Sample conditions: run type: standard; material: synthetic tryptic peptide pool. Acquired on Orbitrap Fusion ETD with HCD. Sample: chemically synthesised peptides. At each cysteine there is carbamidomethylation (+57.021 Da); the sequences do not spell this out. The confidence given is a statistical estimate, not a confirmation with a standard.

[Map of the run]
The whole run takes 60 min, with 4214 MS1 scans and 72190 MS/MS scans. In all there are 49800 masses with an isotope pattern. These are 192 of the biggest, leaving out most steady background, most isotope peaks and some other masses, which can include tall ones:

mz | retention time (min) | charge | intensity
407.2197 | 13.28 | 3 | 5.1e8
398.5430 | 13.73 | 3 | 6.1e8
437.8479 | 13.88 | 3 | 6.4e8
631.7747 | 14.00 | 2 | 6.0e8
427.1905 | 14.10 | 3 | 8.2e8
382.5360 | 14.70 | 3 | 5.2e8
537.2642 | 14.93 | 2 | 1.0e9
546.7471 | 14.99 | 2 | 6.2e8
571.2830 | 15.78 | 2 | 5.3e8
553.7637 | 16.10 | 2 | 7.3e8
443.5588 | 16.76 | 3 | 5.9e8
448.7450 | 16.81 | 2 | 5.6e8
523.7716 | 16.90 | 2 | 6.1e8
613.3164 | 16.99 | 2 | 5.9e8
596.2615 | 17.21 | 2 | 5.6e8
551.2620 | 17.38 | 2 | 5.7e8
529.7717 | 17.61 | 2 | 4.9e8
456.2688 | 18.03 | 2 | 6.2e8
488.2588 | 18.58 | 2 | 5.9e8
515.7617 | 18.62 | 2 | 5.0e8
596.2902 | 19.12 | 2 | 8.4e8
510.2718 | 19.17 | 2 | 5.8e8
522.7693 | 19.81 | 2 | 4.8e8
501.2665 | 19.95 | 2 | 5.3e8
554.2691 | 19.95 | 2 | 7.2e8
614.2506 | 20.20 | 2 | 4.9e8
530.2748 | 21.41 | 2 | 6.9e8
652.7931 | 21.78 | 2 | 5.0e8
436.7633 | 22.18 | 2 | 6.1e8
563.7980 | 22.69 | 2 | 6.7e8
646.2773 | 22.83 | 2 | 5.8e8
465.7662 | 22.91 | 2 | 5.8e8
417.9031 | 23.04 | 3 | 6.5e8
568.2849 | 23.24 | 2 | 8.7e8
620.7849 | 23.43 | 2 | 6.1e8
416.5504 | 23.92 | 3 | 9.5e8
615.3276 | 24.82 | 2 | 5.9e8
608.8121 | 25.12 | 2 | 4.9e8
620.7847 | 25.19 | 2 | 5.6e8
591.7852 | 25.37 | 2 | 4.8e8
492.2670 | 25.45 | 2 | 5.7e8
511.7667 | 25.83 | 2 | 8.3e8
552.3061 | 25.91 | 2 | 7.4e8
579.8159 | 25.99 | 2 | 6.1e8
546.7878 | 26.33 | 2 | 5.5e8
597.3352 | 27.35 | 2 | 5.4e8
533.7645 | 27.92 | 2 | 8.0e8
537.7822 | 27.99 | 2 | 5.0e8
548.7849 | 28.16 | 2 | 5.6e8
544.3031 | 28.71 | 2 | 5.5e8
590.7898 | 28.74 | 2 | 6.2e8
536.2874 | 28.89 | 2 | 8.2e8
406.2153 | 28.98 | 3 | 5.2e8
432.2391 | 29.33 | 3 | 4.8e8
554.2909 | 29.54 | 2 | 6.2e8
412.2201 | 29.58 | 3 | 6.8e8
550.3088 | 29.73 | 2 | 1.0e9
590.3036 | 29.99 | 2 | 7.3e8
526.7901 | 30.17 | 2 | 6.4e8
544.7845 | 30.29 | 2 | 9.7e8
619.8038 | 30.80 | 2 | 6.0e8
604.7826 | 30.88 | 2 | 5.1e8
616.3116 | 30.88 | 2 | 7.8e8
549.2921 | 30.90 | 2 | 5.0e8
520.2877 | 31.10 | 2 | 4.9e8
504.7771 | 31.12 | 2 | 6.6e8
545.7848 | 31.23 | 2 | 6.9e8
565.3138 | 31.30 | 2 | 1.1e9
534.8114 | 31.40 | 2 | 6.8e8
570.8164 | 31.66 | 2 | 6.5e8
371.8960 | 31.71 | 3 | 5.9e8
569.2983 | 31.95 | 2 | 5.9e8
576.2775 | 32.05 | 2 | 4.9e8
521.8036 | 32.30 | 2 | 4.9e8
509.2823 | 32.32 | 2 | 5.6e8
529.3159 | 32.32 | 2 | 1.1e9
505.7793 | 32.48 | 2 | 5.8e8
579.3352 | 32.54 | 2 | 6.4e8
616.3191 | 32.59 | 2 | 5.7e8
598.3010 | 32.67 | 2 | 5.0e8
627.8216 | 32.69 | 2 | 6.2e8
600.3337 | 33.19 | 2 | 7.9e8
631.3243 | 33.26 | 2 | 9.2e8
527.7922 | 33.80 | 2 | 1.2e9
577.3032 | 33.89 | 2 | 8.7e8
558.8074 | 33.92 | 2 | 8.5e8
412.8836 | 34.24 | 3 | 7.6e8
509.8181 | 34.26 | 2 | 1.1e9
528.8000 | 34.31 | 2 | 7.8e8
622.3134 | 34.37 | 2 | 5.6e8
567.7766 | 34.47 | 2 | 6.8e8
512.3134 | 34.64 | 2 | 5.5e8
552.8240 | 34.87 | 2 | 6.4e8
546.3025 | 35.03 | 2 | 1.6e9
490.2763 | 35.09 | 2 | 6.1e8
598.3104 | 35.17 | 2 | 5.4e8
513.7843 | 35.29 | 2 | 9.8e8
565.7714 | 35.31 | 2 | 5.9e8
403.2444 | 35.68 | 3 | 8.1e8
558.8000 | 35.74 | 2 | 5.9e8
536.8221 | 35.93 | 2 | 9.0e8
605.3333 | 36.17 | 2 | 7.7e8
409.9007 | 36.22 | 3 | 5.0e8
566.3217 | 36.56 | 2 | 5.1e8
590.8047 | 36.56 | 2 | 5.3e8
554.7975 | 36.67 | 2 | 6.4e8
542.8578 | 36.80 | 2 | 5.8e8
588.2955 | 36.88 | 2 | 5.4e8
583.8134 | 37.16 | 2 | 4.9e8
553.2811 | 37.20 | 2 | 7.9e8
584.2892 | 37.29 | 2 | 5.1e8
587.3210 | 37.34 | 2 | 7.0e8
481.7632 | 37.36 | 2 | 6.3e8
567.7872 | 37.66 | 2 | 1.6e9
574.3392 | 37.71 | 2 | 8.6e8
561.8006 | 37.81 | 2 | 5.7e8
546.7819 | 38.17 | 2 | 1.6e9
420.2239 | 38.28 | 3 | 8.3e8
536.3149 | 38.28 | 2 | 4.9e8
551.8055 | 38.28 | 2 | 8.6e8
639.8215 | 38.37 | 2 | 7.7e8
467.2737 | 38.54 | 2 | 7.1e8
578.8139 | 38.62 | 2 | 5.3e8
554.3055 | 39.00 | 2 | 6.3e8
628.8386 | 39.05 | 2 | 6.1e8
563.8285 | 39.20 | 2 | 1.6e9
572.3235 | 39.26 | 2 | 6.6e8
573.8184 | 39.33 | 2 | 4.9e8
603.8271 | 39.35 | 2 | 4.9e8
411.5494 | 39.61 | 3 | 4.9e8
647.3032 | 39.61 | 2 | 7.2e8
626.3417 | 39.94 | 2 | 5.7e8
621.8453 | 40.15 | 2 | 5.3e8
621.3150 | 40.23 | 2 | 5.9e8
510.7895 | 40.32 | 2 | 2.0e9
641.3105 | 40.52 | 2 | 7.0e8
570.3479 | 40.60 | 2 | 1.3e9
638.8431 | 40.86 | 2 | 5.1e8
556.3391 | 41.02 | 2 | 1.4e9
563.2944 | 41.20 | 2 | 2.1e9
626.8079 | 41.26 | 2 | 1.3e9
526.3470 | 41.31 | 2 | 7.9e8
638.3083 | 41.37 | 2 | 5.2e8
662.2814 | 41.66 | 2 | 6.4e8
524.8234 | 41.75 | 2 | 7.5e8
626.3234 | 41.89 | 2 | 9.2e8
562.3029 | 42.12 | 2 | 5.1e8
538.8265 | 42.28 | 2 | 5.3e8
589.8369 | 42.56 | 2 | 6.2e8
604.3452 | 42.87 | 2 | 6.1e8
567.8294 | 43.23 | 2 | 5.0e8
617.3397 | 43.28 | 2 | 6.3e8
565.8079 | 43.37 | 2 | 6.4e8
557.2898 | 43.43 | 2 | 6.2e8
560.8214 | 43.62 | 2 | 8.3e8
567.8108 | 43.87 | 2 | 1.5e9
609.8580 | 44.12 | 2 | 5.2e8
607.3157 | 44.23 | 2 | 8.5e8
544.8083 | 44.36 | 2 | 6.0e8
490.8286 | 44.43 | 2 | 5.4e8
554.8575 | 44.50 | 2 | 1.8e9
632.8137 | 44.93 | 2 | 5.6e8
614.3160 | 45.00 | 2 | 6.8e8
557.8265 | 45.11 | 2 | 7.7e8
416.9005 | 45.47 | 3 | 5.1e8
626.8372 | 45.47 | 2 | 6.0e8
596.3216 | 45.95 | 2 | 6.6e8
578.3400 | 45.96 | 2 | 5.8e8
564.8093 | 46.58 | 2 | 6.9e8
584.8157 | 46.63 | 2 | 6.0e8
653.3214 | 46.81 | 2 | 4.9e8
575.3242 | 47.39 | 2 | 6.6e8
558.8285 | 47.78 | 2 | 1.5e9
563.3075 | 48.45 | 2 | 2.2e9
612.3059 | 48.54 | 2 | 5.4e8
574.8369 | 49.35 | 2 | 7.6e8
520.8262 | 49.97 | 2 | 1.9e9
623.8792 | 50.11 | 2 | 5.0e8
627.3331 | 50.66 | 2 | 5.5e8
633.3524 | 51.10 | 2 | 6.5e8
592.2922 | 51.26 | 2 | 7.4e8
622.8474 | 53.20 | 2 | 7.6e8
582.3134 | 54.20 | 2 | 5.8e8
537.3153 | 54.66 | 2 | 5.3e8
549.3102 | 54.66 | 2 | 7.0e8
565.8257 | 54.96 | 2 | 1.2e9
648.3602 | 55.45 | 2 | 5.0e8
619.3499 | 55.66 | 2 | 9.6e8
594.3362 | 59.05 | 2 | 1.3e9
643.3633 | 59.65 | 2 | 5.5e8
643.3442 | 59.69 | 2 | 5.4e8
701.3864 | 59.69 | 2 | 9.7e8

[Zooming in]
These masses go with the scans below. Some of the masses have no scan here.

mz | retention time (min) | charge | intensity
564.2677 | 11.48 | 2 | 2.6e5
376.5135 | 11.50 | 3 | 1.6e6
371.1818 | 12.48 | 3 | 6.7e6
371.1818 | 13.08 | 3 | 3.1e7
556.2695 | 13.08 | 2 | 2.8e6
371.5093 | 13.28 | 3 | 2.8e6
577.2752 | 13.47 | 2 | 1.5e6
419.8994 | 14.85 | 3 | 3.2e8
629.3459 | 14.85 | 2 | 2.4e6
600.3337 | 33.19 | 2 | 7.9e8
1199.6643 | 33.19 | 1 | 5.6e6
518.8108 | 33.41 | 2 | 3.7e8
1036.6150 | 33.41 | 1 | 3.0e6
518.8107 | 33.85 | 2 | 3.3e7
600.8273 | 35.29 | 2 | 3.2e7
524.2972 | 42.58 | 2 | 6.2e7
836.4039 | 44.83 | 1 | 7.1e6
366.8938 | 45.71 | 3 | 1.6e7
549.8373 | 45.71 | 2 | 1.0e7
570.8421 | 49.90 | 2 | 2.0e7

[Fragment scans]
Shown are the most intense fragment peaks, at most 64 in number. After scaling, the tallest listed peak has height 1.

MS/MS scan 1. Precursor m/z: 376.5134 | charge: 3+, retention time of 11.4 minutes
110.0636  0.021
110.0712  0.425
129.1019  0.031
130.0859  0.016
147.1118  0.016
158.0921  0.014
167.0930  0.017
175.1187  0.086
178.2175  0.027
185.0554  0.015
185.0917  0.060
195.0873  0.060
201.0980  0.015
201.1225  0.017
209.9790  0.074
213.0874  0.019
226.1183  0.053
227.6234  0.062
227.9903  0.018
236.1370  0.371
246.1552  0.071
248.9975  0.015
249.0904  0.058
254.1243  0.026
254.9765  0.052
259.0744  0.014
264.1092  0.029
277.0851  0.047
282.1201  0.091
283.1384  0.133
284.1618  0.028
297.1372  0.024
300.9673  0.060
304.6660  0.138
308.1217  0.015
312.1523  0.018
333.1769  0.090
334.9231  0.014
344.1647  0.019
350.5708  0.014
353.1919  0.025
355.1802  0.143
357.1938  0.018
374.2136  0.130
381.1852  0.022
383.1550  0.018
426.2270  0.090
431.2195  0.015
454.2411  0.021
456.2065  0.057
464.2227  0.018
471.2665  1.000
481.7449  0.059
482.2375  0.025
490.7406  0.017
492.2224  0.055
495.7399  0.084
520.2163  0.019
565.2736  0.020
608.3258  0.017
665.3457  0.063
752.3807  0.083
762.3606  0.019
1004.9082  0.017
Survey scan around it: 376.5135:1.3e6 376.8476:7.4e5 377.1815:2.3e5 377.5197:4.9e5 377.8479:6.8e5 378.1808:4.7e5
Rank 1: M(+15.99)EVSGHPQAR (confident)
Annotation: imm H 110.0712; y1-NH3 158.0921; int(GH-CO) 167.0930; y1 175.1187; int(GH) 195.0873; b2-CH4SO 213.0874; int(PQ) 226.1183; y4-NH3++ 227.6234; y4++ 236.1370; y2 246.1552; a2 249.0904; b2-H2O 259.0744; int(SGH-H2O) 264.1092; b2 277.0851; int(SGH) 282.1201; y5++ 304.6660; b3-CH4SO 312.1523; y6++ 333.1769; prec-CH4SO+++ 355.1802; y3 374.2136; int(VSGH) 381.1852; y8++ 426.2270; y4-NH3 454.2411; b5-CH4SO 456.2065; y4 471.2665; y9-H2O++ 481.7449; y9-NH3++ 482.2375; y5 608.3258; y6 665.3457; y7 752.3807

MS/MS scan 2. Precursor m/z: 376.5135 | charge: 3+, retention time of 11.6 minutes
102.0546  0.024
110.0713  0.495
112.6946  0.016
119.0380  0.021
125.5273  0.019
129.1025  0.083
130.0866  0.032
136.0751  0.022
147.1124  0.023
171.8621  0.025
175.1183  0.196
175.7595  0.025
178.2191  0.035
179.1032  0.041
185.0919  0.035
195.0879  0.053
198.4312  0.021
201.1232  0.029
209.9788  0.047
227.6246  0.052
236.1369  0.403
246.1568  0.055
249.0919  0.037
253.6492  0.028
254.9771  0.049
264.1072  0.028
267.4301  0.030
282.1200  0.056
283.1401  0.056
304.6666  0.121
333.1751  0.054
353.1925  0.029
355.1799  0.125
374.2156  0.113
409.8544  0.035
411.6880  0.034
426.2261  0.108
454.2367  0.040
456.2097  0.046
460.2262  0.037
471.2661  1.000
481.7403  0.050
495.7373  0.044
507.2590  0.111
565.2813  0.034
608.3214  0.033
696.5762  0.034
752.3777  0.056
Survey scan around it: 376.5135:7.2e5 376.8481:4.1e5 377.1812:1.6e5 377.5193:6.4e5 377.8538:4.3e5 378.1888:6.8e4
Same precursor as scan 1 and at about the same time. Recurring here: that scan's y3, y4, y4++, y5, y5++, y6++, y7 and y8++.
Rank 1: M(+15.99)EVSGHPQAR (confident)
Annotation: imm E 102.0546; imm H 110.0713; y1 175.1183; int(GH) 195.0879; y4-NH3++ 227.6246; y4++ 236.1369; y2 246.1568; a2 249.0919; int(SGH-H2O) 264.1072; int(SGH) 282.1200; y5++ 304.6666; y6++ 333.1751; prec-CH4SO+++ 355.1799; y3 374.2156; y8++ 426.2261; y4-NH3 454.2367; b5-CH4SO 456.2097; y4 471.2661; y9-H2O++ 481.7403; y5 608.3214; y7 752.3777

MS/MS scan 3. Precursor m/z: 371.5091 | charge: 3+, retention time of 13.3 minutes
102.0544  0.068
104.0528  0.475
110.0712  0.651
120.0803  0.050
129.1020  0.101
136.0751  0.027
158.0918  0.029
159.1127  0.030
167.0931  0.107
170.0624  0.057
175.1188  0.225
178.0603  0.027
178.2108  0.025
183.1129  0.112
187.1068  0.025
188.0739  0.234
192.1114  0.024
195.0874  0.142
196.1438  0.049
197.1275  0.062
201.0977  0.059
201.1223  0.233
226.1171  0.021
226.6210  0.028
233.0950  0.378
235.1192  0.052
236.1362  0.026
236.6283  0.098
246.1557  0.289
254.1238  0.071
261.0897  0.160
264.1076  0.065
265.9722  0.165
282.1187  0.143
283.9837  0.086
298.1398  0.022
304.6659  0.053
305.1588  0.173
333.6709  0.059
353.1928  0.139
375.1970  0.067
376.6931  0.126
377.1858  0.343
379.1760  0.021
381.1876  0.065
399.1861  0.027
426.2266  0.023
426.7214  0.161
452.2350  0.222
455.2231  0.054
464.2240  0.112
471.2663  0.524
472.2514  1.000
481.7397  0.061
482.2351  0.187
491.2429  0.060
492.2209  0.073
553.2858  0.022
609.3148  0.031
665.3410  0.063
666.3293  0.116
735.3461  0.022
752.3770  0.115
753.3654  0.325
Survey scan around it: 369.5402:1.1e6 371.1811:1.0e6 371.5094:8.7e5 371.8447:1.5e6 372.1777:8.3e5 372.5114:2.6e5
Rank 1: MEVSGHPQ(+0.98)AR (confident)
Annotation: imm E 102.0544; imm M 104.0528; imm H 110.0712; y1-NH3 158.0918; int(VS-CO) 159.1127; int(GH-CO) 167.0931; y1 175.1188; int(VS) 187.1068; int(GH) 195.0874; a2 233.0950; int(HP) 235.1192; y4++ 236.6283; y2 246.1557; b2 261.0897; int(SGH-H2O) 264.1076; int(SGH) 282.1187; int(PQ(+0.98)A) 298.1398; y5++ 305.1588; y6++ 333.6709; y3 375.1970; y7++ 377.1858; int(SGHP) 379.1760; int(VSGH) 381.1876; y8++ 426.7214; y4-NH3 455.2231; y4 472.2514; y9-H2O++ 482.2351; y9++ 491.2429; y5 609.3148; y6 666.3293; y7-H2O 735.3461; y7 753.3654

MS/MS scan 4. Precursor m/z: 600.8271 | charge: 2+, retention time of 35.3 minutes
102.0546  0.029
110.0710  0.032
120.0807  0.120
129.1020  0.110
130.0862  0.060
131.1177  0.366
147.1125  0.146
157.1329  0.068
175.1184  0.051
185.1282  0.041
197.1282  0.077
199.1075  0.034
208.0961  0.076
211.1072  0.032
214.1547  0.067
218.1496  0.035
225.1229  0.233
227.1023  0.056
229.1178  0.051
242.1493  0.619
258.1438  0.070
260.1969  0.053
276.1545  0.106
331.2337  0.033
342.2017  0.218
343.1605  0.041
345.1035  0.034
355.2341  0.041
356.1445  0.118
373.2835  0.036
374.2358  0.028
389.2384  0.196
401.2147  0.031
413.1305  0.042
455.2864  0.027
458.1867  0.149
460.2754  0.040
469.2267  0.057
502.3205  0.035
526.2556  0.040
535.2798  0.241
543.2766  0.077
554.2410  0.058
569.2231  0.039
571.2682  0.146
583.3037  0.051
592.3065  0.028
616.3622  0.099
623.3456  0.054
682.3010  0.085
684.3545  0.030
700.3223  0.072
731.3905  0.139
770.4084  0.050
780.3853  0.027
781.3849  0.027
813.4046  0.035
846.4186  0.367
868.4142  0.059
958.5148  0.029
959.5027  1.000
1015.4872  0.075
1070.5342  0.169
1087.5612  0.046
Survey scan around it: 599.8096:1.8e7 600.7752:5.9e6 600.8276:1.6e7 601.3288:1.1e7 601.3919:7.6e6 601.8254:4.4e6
Rank 1: LQLDN(+0.98)NIIEK (probable); alternatively LQLDNN(+0.98)IIEK (unlikely)
Too few site-determining ions to place the modification firmly.
Annotation, taking the likeliest candidate: imm E 102.0546; y1-H2O 129.1020; y1-NH3 130.0862; y1 147.1125; a2 214.1547; b2-NH3 225.1229; int(LD) 229.1178; b2 242.1493; y2-H2O 258.1438; y2 276.1545; int(N(+0.98)NI) 343.1605; int(DN(+0.98)N) 345.1035; b3 355.2341; y3 389.2384; int(LDN(+0.98)N) 458.1867; y4 502.3205; y9-H2O++ 535.2798; prec-NH3++ 592.3065; y5 616.3622; b6-NH3 682.3010; y6 731.3905; y7 846.4186; y8 959.5027; y9-NH3 1070.5342; y9 1087.5612

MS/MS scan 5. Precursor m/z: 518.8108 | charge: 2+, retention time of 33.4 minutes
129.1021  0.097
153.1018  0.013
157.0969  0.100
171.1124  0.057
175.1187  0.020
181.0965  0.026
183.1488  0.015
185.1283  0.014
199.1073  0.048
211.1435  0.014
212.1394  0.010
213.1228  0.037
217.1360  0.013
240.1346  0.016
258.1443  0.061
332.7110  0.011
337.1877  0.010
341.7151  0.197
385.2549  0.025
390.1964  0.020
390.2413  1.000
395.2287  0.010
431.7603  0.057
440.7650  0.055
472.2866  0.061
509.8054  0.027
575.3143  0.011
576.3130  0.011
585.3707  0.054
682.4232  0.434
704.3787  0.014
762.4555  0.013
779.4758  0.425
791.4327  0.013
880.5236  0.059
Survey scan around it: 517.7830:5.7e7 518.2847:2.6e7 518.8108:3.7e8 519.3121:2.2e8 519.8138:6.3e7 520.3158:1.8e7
Rank 1: GVTPPLSPIR (confident)
Annotation: a2 129.1021; b2 157.0969; int(TP-CO) 171.1124; y1 175.1187; int(TP-H2O) 181.0965; int(PL-CO) 183.1488; int(TP) 199.1073; int(PL) 211.1435; b3-H2O 240.1346; b3 258.1443; y6-H2O++ 332.7110; b4-H2O 337.1877; y6++ 341.7151; y3 385.2549; y7++ 390.2413; int(VTPP) 395.2287; y8-H2O++ 431.7603; y8++ 440.7650; y4 472.2866; prec-H2O++ 509.8054; y5 585.3707; y6 682.4232; y7-NH3 762.4555; y7 779.4758; y8 880.5236

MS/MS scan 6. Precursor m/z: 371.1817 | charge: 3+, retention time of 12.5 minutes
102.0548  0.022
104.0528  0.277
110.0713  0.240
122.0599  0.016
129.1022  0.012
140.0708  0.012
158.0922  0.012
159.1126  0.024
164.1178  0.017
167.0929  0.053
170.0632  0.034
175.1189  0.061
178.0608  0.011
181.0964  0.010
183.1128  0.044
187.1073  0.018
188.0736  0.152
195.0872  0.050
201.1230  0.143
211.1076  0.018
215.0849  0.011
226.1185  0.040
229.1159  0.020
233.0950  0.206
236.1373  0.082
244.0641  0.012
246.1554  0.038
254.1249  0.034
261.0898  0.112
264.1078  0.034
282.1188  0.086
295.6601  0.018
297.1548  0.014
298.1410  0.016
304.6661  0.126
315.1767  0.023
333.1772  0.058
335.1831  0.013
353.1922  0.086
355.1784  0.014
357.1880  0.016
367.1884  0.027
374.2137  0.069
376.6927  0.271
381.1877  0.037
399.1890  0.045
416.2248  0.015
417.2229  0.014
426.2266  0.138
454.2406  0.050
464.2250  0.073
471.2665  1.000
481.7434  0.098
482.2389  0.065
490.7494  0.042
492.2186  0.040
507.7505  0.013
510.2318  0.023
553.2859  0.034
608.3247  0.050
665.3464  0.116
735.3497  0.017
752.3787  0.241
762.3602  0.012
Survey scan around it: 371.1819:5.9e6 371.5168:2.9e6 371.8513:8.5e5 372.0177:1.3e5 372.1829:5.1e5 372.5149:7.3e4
Compared with scan 3, this peptide measures about 0.98 Da lighter. Shared peaks include that scan's b2, y1 and y2. Shifted by that mass, divided by the ion's charge: scan 3's y3 to 374.2137, y4 to 471.2665, y4++ to 236.1373, y5 to 608.3247, y5++ to 304.6661.
Rank 1: MEVSGHPQAR (confident)
Annotation: imm E 102.0548; imm M 104.0528; imm H 110.0713; y1-NH3 158.0922; int(VS-CO) 159.1126; int(GH-CO) 167.0929; y1 175.1189; int(VS) 187.1073; int(GH) 195.0872; int(EV-CO) 201.1230; int(EV-H2O) 211.1076; int(PQ) 226.1185; int(EV) 229.1159; a2 233.0950; y4++ 236.1373; y2 246.1554; b2 261.0898; int(SGH-H2O) 264.1078; int(SGH) 282.1188; int(PQA) 297.1548; y5++ 304.6661; y6++ 333.1772; y3-NH3 357.1880; y3 374.2137; y7++ 376.6927; int(VSGH) 381.1877; y8-H2O++ 417.2229; y8++ 426.2266; y4-NH3 454.2406; y4 471.2665; y9-H2O++ 481.7434; y9-NH3++ 482.2389; y9++ 490.7494; y5 608.3247; y6 665.3464; y7-NH3 735.3497; y7 752.3787

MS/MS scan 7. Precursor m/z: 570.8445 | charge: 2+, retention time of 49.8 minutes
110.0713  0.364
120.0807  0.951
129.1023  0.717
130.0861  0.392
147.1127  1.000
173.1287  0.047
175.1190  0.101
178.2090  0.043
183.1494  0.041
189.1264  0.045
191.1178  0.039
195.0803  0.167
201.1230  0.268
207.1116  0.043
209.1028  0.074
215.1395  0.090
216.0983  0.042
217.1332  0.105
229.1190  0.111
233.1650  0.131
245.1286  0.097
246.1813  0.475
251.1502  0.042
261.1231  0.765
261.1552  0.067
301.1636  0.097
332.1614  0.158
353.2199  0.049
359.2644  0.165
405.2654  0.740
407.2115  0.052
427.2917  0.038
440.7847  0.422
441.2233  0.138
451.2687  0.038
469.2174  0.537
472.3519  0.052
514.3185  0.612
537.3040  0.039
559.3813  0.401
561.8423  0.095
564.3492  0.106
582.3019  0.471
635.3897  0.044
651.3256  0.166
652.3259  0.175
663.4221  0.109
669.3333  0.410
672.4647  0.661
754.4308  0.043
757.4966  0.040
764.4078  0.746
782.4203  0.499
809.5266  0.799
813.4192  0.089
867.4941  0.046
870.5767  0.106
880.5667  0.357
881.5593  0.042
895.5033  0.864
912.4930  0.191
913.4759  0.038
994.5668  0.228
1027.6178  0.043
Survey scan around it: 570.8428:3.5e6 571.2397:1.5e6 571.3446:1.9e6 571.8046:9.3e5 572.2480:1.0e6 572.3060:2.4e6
Rank 1: (+42.01)-AFAHLSILVK (probable)
Annotation: imm H 110.0713; imm F 120.0807; y1-H2O 129.1023; y1-NH3 130.0861; y1 147.1127; int(LS-CO) 173.1287; int(LS) 201.1230; int(AH) 209.1028; y2 246.1813; int(HL) 251.1502; b2 261.1231; b3 332.1614; y3 359.2644; y7++ 405.2654; int(LSIL) 427.2917; y8++ 440.7847; a4 441.2233; int(HLSI) 451.2687; b4 469.2174; y4 472.3519; y9++ 514.3185; y5 559.3813; prec-H2O++ 561.8423; b5 582.3019; b6-H2O 651.3256; b6 669.3333; y6 672.4647; a7 754.4308; b7-H2O 764.4078; b7 782.4203; y7 809.5266; y8 880.5667; y8 isotope 881.5593; b8 895.5033; b9 994.5668; y9 1027.6178

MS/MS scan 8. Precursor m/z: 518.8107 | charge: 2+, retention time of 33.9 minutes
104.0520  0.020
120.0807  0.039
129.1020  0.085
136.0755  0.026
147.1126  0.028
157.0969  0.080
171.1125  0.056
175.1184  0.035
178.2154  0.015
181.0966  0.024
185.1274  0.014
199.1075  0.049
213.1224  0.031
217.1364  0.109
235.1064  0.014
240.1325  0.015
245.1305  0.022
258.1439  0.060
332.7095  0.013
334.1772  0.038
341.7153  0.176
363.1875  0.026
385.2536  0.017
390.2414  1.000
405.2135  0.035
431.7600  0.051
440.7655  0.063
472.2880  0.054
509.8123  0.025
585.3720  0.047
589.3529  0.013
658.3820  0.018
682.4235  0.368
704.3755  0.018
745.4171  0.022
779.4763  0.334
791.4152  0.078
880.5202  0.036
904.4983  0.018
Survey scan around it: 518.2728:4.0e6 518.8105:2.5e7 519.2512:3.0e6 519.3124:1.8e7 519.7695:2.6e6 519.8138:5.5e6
The same precursor as scan 5. The peaks in common include scan 5's y4, y5, y6, y6++, y7, y7++, y8 and y8++.
Rank 1: GVTPPLSPIR (confident)
Annotation: a2 129.1020; b2 157.0969; int(TP-CO) 171.1125; y1 175.1184; int(TP-H2O) 181.0966; int(TP) 199.1075; b3-H2O 240.1325; b3 258.1439; y6-H2O++ 332.7095; y6++ 341.7153; y3 385.2536; y7++ 390.2414; y8-H2O++ 431.7600; y8++ 440.7655; y4 472.2880; y5 585.3720; y6 682.4235; y7 779.4763; y8 880.5202

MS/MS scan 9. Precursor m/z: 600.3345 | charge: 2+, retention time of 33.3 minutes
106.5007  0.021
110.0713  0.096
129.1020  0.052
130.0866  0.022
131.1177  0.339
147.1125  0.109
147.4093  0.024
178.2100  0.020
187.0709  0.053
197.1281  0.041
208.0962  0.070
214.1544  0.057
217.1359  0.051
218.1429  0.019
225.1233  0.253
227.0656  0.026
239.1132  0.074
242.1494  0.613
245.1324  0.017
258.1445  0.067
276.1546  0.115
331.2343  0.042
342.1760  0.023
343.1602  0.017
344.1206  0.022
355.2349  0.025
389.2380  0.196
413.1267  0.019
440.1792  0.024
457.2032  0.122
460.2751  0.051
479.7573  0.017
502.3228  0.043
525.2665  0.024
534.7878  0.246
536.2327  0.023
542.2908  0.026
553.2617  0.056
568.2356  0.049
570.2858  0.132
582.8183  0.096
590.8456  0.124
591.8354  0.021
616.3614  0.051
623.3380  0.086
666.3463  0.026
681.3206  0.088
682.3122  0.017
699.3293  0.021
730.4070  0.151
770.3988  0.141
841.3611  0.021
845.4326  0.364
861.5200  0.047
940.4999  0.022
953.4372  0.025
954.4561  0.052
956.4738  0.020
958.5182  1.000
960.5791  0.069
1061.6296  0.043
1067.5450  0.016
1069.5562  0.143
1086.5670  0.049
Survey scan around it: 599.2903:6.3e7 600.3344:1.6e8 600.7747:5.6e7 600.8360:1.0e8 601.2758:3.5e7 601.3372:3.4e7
Relative to scan 4, the neutral mass is about 0.99 Da lighter. Shared peaks include that scan's b2, b3, y1, y2, y3, y4 and y5. Moved by the same mass: that scan's y6 to 730.4070, y7 to 845.4326, y8 to 958.5182, y9 to 1086.5670.
Rank 1: LQLDNNIIEK (confident)
Annotation: y1-H2O 129.1020; y1-NH3 130.0866; y1 147.1125; a2 214.1544; b2-NH3 225.1233; b2 242.1494; y2-H2O 258.1445; y2 276.1546; int(NNI) 342.1760; int(LDN) 343.1602; int(DNN) 344.1206; b3 355.2349; y3 389.2380; int(LDNN) 457.2032; y8++ 479.7573; y4 502.3228; y9-H2O++ 534.7878; y5 616.3614; b6-NH3 681.3206; b6-NH3 isotope 682.3122; y6 730.4070; y7 845.4326; y8-H2O 940.4999; y8 958.5182; y9-NH3 1069.5562; y9 1086.5670

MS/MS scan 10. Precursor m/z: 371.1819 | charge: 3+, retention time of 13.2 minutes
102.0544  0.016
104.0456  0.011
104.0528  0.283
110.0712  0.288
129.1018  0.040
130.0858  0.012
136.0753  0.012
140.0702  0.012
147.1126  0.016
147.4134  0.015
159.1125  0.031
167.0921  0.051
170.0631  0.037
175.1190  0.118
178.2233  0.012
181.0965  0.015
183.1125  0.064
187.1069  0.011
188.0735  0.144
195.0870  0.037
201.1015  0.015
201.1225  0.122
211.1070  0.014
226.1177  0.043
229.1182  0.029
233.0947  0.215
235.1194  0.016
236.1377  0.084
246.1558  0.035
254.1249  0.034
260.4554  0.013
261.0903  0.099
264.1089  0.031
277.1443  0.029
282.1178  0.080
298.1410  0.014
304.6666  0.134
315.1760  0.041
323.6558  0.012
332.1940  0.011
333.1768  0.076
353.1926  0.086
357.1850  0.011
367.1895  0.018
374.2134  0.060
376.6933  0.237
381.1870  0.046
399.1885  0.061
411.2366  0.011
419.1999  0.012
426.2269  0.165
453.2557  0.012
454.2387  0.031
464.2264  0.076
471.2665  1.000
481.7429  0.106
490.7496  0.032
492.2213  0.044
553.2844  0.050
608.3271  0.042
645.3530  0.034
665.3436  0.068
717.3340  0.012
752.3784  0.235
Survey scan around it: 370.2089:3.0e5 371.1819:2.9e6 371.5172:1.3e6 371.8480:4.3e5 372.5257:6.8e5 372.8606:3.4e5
The same precursor as scan 6. Recurring here: scan 6's y5, y5++, y6, y6++, y7, y7++, y8++ and y9++.
Rank 1: MEVSGHPQAR (confident)
Annotation: imm E 102.0544; imm M 104.0528; imm H 110.0712; int(VS-CO) 159.1125; int(GH-CO) 167.0921; y1 175.1190; int(VS) 187.1069; int(GH) 195.0870; int(EV-CO) 201.1225; int(EV-H2O) 211.1070; int(PQ) 226.1177; int(EV) 229.1182; a2 233.0947; int(HP) 235.1194; y4++ 236.1377; y2 246.1558; b2 261.0903; int(SGH-H2O) 264.1089; int(SGH) 282.1178; y5++ 304.6666; y6++ 333.1768; y3-NH3 357.1850; y3 374.2134; y7++ 376.6933; int(VSGH) 381.1870; y8++ 426.2269; y4-H2O 453.2557; y4-NH3 454.2387; y4 471.2665; y9-H2O++ 481.7429; y9++ 490.7496; y5 608.3271; y6 665.3436; y7 752.3784

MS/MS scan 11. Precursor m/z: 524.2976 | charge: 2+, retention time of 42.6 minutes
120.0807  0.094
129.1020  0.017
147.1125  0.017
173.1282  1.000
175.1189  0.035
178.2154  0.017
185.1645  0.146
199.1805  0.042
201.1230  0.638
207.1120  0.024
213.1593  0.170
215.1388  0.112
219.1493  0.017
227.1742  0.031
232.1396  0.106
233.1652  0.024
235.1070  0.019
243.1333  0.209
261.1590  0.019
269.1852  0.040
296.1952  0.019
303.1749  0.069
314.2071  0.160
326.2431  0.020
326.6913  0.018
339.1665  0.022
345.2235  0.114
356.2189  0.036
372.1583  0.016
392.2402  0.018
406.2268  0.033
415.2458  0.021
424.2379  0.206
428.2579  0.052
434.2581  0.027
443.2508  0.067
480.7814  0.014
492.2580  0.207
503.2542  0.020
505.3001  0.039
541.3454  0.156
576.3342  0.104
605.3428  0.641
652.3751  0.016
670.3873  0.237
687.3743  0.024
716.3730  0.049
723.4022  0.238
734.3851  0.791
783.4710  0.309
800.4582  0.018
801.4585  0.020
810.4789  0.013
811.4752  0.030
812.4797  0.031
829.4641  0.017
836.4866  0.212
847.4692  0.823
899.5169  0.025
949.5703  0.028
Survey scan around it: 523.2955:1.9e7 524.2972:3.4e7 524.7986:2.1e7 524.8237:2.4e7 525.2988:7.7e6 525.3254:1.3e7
Rank 1: SLLELM(+15.99)IGR (confident)
Annotation: a2 173.1282; y1 175.1189; int(LL-CO) 199.1805; b2 201.1230; int(LE-CO) 215.1388; int(LL) 227.1742; y2 232.1396; int(LE) 243.1333; b3-H2O 296.1952; y5++ 303.1749; b3 314.2071; y3 345.2235; int(LLE) 356.2189; y7-CH4SO++ 392.2402; y7++ 424.2379; y4-CH4SO 428.2579; b4 443.2508; y8++ 480.7814; y4 492.2580; int(LELM(+15.99)) 503.2542; y5-CH4SO 541.3454; y5 605.3428; y6-CH4SO 670.3873; y6-H2O 716.3730; y6 734.3851; y7-CH4SO 783.4710; y7-H2O 829.4641; y7 847.4692

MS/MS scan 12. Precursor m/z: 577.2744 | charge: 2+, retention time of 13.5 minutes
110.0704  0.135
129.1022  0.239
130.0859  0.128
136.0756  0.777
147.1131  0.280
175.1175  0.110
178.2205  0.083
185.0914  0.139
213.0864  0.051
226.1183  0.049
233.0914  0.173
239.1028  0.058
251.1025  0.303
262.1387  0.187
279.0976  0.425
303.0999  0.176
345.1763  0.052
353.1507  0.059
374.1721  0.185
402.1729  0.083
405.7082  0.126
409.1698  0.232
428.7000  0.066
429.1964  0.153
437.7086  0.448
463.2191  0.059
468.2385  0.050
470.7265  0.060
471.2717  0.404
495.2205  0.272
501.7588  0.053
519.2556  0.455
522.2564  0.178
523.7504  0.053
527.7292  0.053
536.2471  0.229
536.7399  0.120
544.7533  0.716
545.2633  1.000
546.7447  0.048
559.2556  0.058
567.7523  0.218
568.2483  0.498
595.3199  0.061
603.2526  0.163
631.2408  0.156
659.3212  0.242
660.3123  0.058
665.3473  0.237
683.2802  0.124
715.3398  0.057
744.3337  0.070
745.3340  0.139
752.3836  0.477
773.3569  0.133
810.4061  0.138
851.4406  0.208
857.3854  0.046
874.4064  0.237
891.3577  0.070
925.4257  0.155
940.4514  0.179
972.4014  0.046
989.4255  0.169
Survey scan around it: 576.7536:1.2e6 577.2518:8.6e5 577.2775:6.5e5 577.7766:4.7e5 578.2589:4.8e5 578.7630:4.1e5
Relative to scan 10, the neutral mass is about 42.01 Da heavier. Recurring here: that scan's y1, y4, y6 and y7. Shifted by that mass: scan 10's b2 to 303.0999.
Rank 1: (+42.01)-MEVSGHPQAR (confident)
Annotation: imm H 110.0704; y1 175.1175; b2 303.0999; a3 374.1721; b3 402.1729; y4 471.2717; prec-H2O++ 568.2483; y6 665.3473; b6 683.2802; y7 752.3836; y8 851.4406; b8-NH3 891.3577

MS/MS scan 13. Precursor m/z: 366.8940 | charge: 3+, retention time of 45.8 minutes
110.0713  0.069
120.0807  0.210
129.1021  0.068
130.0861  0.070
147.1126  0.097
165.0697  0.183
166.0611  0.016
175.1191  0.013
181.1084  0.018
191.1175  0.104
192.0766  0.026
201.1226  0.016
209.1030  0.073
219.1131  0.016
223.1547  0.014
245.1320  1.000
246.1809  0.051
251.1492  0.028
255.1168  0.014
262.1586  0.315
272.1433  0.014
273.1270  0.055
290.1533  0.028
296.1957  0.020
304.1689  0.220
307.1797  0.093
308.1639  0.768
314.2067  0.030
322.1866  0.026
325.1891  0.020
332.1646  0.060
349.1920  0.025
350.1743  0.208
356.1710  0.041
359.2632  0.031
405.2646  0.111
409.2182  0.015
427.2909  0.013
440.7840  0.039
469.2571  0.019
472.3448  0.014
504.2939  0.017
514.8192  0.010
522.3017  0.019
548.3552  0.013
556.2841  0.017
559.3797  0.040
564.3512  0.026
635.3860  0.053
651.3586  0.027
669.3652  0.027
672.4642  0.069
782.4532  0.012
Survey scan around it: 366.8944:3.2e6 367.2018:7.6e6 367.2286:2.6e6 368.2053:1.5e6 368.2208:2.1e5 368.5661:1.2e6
Relative to scan 7, the neutral mass is about 42.01 Da lighter. Recurring here: that scan's y1, y2, y3, y4, y5, y6, y7++ and y8++. Moved by the same mass: that scan's b2 to 219.1131.
Rank 1: AFAHLSILVK (confident)
Annotation: imm H 110.0713; imm F 120.0807; y1-H2O 129.1021; y1-NH3 130.0861; y1 147.1126; a2 191.1175; b2 219.1131; y2 246.1809; int(LSI-H2O) 296.1957; int(LSI) 314.2067; int(AHL) 322.1866; int(FAH) 356.1710; y3 359.2632; y7++ 405.2646; int(AHLS) 409.2182; int(LSIL) 427.2909; y8++ 440.7840; int(FAHL) 469.2571; y4 472.3448; y5 559.3797; y6 672.4642

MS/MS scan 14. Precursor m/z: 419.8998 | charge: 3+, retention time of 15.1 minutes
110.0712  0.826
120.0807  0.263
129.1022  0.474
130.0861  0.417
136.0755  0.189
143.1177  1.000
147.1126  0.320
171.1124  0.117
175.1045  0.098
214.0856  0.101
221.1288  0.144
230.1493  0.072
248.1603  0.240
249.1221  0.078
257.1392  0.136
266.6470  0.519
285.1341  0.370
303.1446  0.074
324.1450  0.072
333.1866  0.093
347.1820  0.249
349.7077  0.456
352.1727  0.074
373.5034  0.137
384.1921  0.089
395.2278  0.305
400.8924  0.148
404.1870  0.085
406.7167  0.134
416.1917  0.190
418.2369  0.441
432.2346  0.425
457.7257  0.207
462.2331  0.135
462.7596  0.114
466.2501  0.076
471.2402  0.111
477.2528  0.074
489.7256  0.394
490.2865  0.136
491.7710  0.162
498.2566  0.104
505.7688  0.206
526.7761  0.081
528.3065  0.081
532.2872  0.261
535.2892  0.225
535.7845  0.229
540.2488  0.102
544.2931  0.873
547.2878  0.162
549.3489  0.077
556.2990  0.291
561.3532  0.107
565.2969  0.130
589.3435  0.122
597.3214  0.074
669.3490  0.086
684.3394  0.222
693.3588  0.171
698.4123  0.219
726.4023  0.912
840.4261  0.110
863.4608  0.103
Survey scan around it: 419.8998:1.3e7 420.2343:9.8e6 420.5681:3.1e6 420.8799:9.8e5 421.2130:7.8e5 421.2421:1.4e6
Rank 1: GLYRVHHFTK (confident)
Annotation: imm H 110.0712; imm F 120.0807; y1-H2O 129.1022; y1-NH3 130.0861; imm Y 136.0755; a2 143.1177; y1 147.1126; b2 171.1124; int(FT-CO) 221.1288; y2-H2O 230.1493; y2 248.1603; int(FT) 249.1221; int(HF-CO) 257.1392; y4++ 266.6470; int(HF) 285.1341; y3 395.2278; y9+++ 400.8924; b7++ 432.2346; y7++ 462.7596; b8++ 505.7688; y4 532.2872; y8-H2O++ 535.2892; y8-NH3++ 535.7845; y8++ 544.2931; b9-H2O++ 547.2878; int(YRVH) 556.2990; a5 561.3532; b5 589.3435; y5 669.3490; a6 698.4123; b6 726.4023; b7 863.4608

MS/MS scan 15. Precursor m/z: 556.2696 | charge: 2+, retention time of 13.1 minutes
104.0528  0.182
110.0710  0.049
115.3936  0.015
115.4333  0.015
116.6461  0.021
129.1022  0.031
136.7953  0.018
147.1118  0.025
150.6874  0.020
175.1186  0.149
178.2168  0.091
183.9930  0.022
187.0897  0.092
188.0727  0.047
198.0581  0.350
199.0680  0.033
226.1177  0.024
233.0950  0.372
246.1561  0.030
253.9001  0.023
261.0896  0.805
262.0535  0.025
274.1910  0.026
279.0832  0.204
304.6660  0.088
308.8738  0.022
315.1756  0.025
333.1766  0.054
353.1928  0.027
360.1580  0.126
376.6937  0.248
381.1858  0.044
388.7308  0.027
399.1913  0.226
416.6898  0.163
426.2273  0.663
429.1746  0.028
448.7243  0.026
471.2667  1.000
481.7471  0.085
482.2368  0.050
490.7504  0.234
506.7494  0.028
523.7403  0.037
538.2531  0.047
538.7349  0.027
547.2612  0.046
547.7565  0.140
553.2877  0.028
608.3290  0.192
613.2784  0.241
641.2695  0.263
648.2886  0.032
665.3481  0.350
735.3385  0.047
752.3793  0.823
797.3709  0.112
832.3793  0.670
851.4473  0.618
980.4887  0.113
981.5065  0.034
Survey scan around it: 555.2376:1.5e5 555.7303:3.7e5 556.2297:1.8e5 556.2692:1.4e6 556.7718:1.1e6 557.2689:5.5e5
The same neutral mass as scan 10, in a different charge state and at about the same time. The peaks in common include scan 10's y5, y5++, y6, y6++, y7, y7++, y8++ and y9++.
Rank 1: MEVSGHPQAR (confident)
Annotation: imm M 104.0528; imm H 110.0710; y1 175.1186; int(PQ) 226.1177; a2 233.0950; y2 246.1561; b2 261.0896; y5++ 304.6660; y6++ 333.1766; b3 360.1580; y7++ 376.6937; int(VSGH) 381.1858; y8++ 426.2273; y4 471.2667; y9-H2O++ 481.7471; y9-NH3++ 482.2368; y9++ 490.7504; prec-H2O++ 547.2612; prec-NH3++ 547.7565; y5 608.3290; a6 613.2784; b6 641.2695; y6 665.3481; y7 752.3793; y8 851.4473; y9 980.4887; y9 isotope 981.5065

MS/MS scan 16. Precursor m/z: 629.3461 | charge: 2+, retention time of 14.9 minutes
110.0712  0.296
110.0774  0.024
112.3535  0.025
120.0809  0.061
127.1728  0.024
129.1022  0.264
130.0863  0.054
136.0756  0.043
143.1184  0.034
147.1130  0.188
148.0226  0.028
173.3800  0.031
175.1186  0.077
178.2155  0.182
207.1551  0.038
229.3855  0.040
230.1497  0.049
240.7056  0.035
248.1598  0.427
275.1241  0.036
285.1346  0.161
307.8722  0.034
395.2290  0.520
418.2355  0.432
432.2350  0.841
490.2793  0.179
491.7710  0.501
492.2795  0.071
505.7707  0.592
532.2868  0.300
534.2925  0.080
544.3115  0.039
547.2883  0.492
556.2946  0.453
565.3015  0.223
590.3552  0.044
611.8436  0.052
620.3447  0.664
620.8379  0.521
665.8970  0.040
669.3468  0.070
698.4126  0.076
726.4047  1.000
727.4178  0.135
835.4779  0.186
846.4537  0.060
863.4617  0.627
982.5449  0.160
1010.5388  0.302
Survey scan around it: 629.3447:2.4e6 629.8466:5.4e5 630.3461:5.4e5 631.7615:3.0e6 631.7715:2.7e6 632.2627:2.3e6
Same neutral mass as scan 14, in a different charge state and at about the same time. The peaks in common include that scan's b7, b7++, b8++, y1, y2, y3, y4 and y5.
Rank 1: GLYRVHHFTK (confident)
Annotation: imm H 110.0712; imm F 120.0809; y1-H2O 129.1022; y1-NH3 130.0863; imm Y 136.0756; a2 143.1184; y1 147.1130; y2-H2O 230.1497; y2 248.1598; int(HH) 275.1241; int(HF) 285.1346; y3 395.2290; b7++ 432.2350; b4 490.2793; b8++ 505.7707; y4 532.2868; b9-H2O++ 547.2883; b9++ 556.2946; prec-H2O++ 620.3447; prec-NH3++ 620.8379; y5 669.3468; a6 698.4126; b6 726.4047; b6 isotope 727.4178; a7 835.4779; b7 863.4617; a8 982.5449; b8 1010.5388

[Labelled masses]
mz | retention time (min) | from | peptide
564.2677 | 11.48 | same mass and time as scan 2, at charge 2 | M(+15.99)EVSGHPQAR
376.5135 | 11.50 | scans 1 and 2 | M(+15.99)EVSGHPQAR
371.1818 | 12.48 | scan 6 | MEVSGHPQAR
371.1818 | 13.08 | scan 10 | MEVSGHPQAR
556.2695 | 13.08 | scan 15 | MEVSGHPQAR
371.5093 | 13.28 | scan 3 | MEVSGHPQ(+0.98)AR
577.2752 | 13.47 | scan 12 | (+42.01)-MEVSGHPQAR
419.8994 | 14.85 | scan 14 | GLYRVHHFTK
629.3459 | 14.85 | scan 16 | GLYRVHHFTK
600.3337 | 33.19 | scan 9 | LQLDNNIIEK
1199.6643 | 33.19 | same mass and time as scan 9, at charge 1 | LQLDNNIIEK
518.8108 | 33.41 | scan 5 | GVTPPLSPIR
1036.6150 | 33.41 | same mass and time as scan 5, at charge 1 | GVTPPLSPIR
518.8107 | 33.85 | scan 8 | GVTPPLSPIR
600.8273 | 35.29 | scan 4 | LQLDN(+0.98)NIIEK (site uncertain)
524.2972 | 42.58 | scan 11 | SLLELM(+15.99)IGR
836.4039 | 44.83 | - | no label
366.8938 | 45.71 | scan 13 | AFAHLSILVK
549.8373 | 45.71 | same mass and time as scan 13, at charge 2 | AFAHLSILVK
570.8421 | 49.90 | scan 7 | (+42.01)-AFAHLSILVK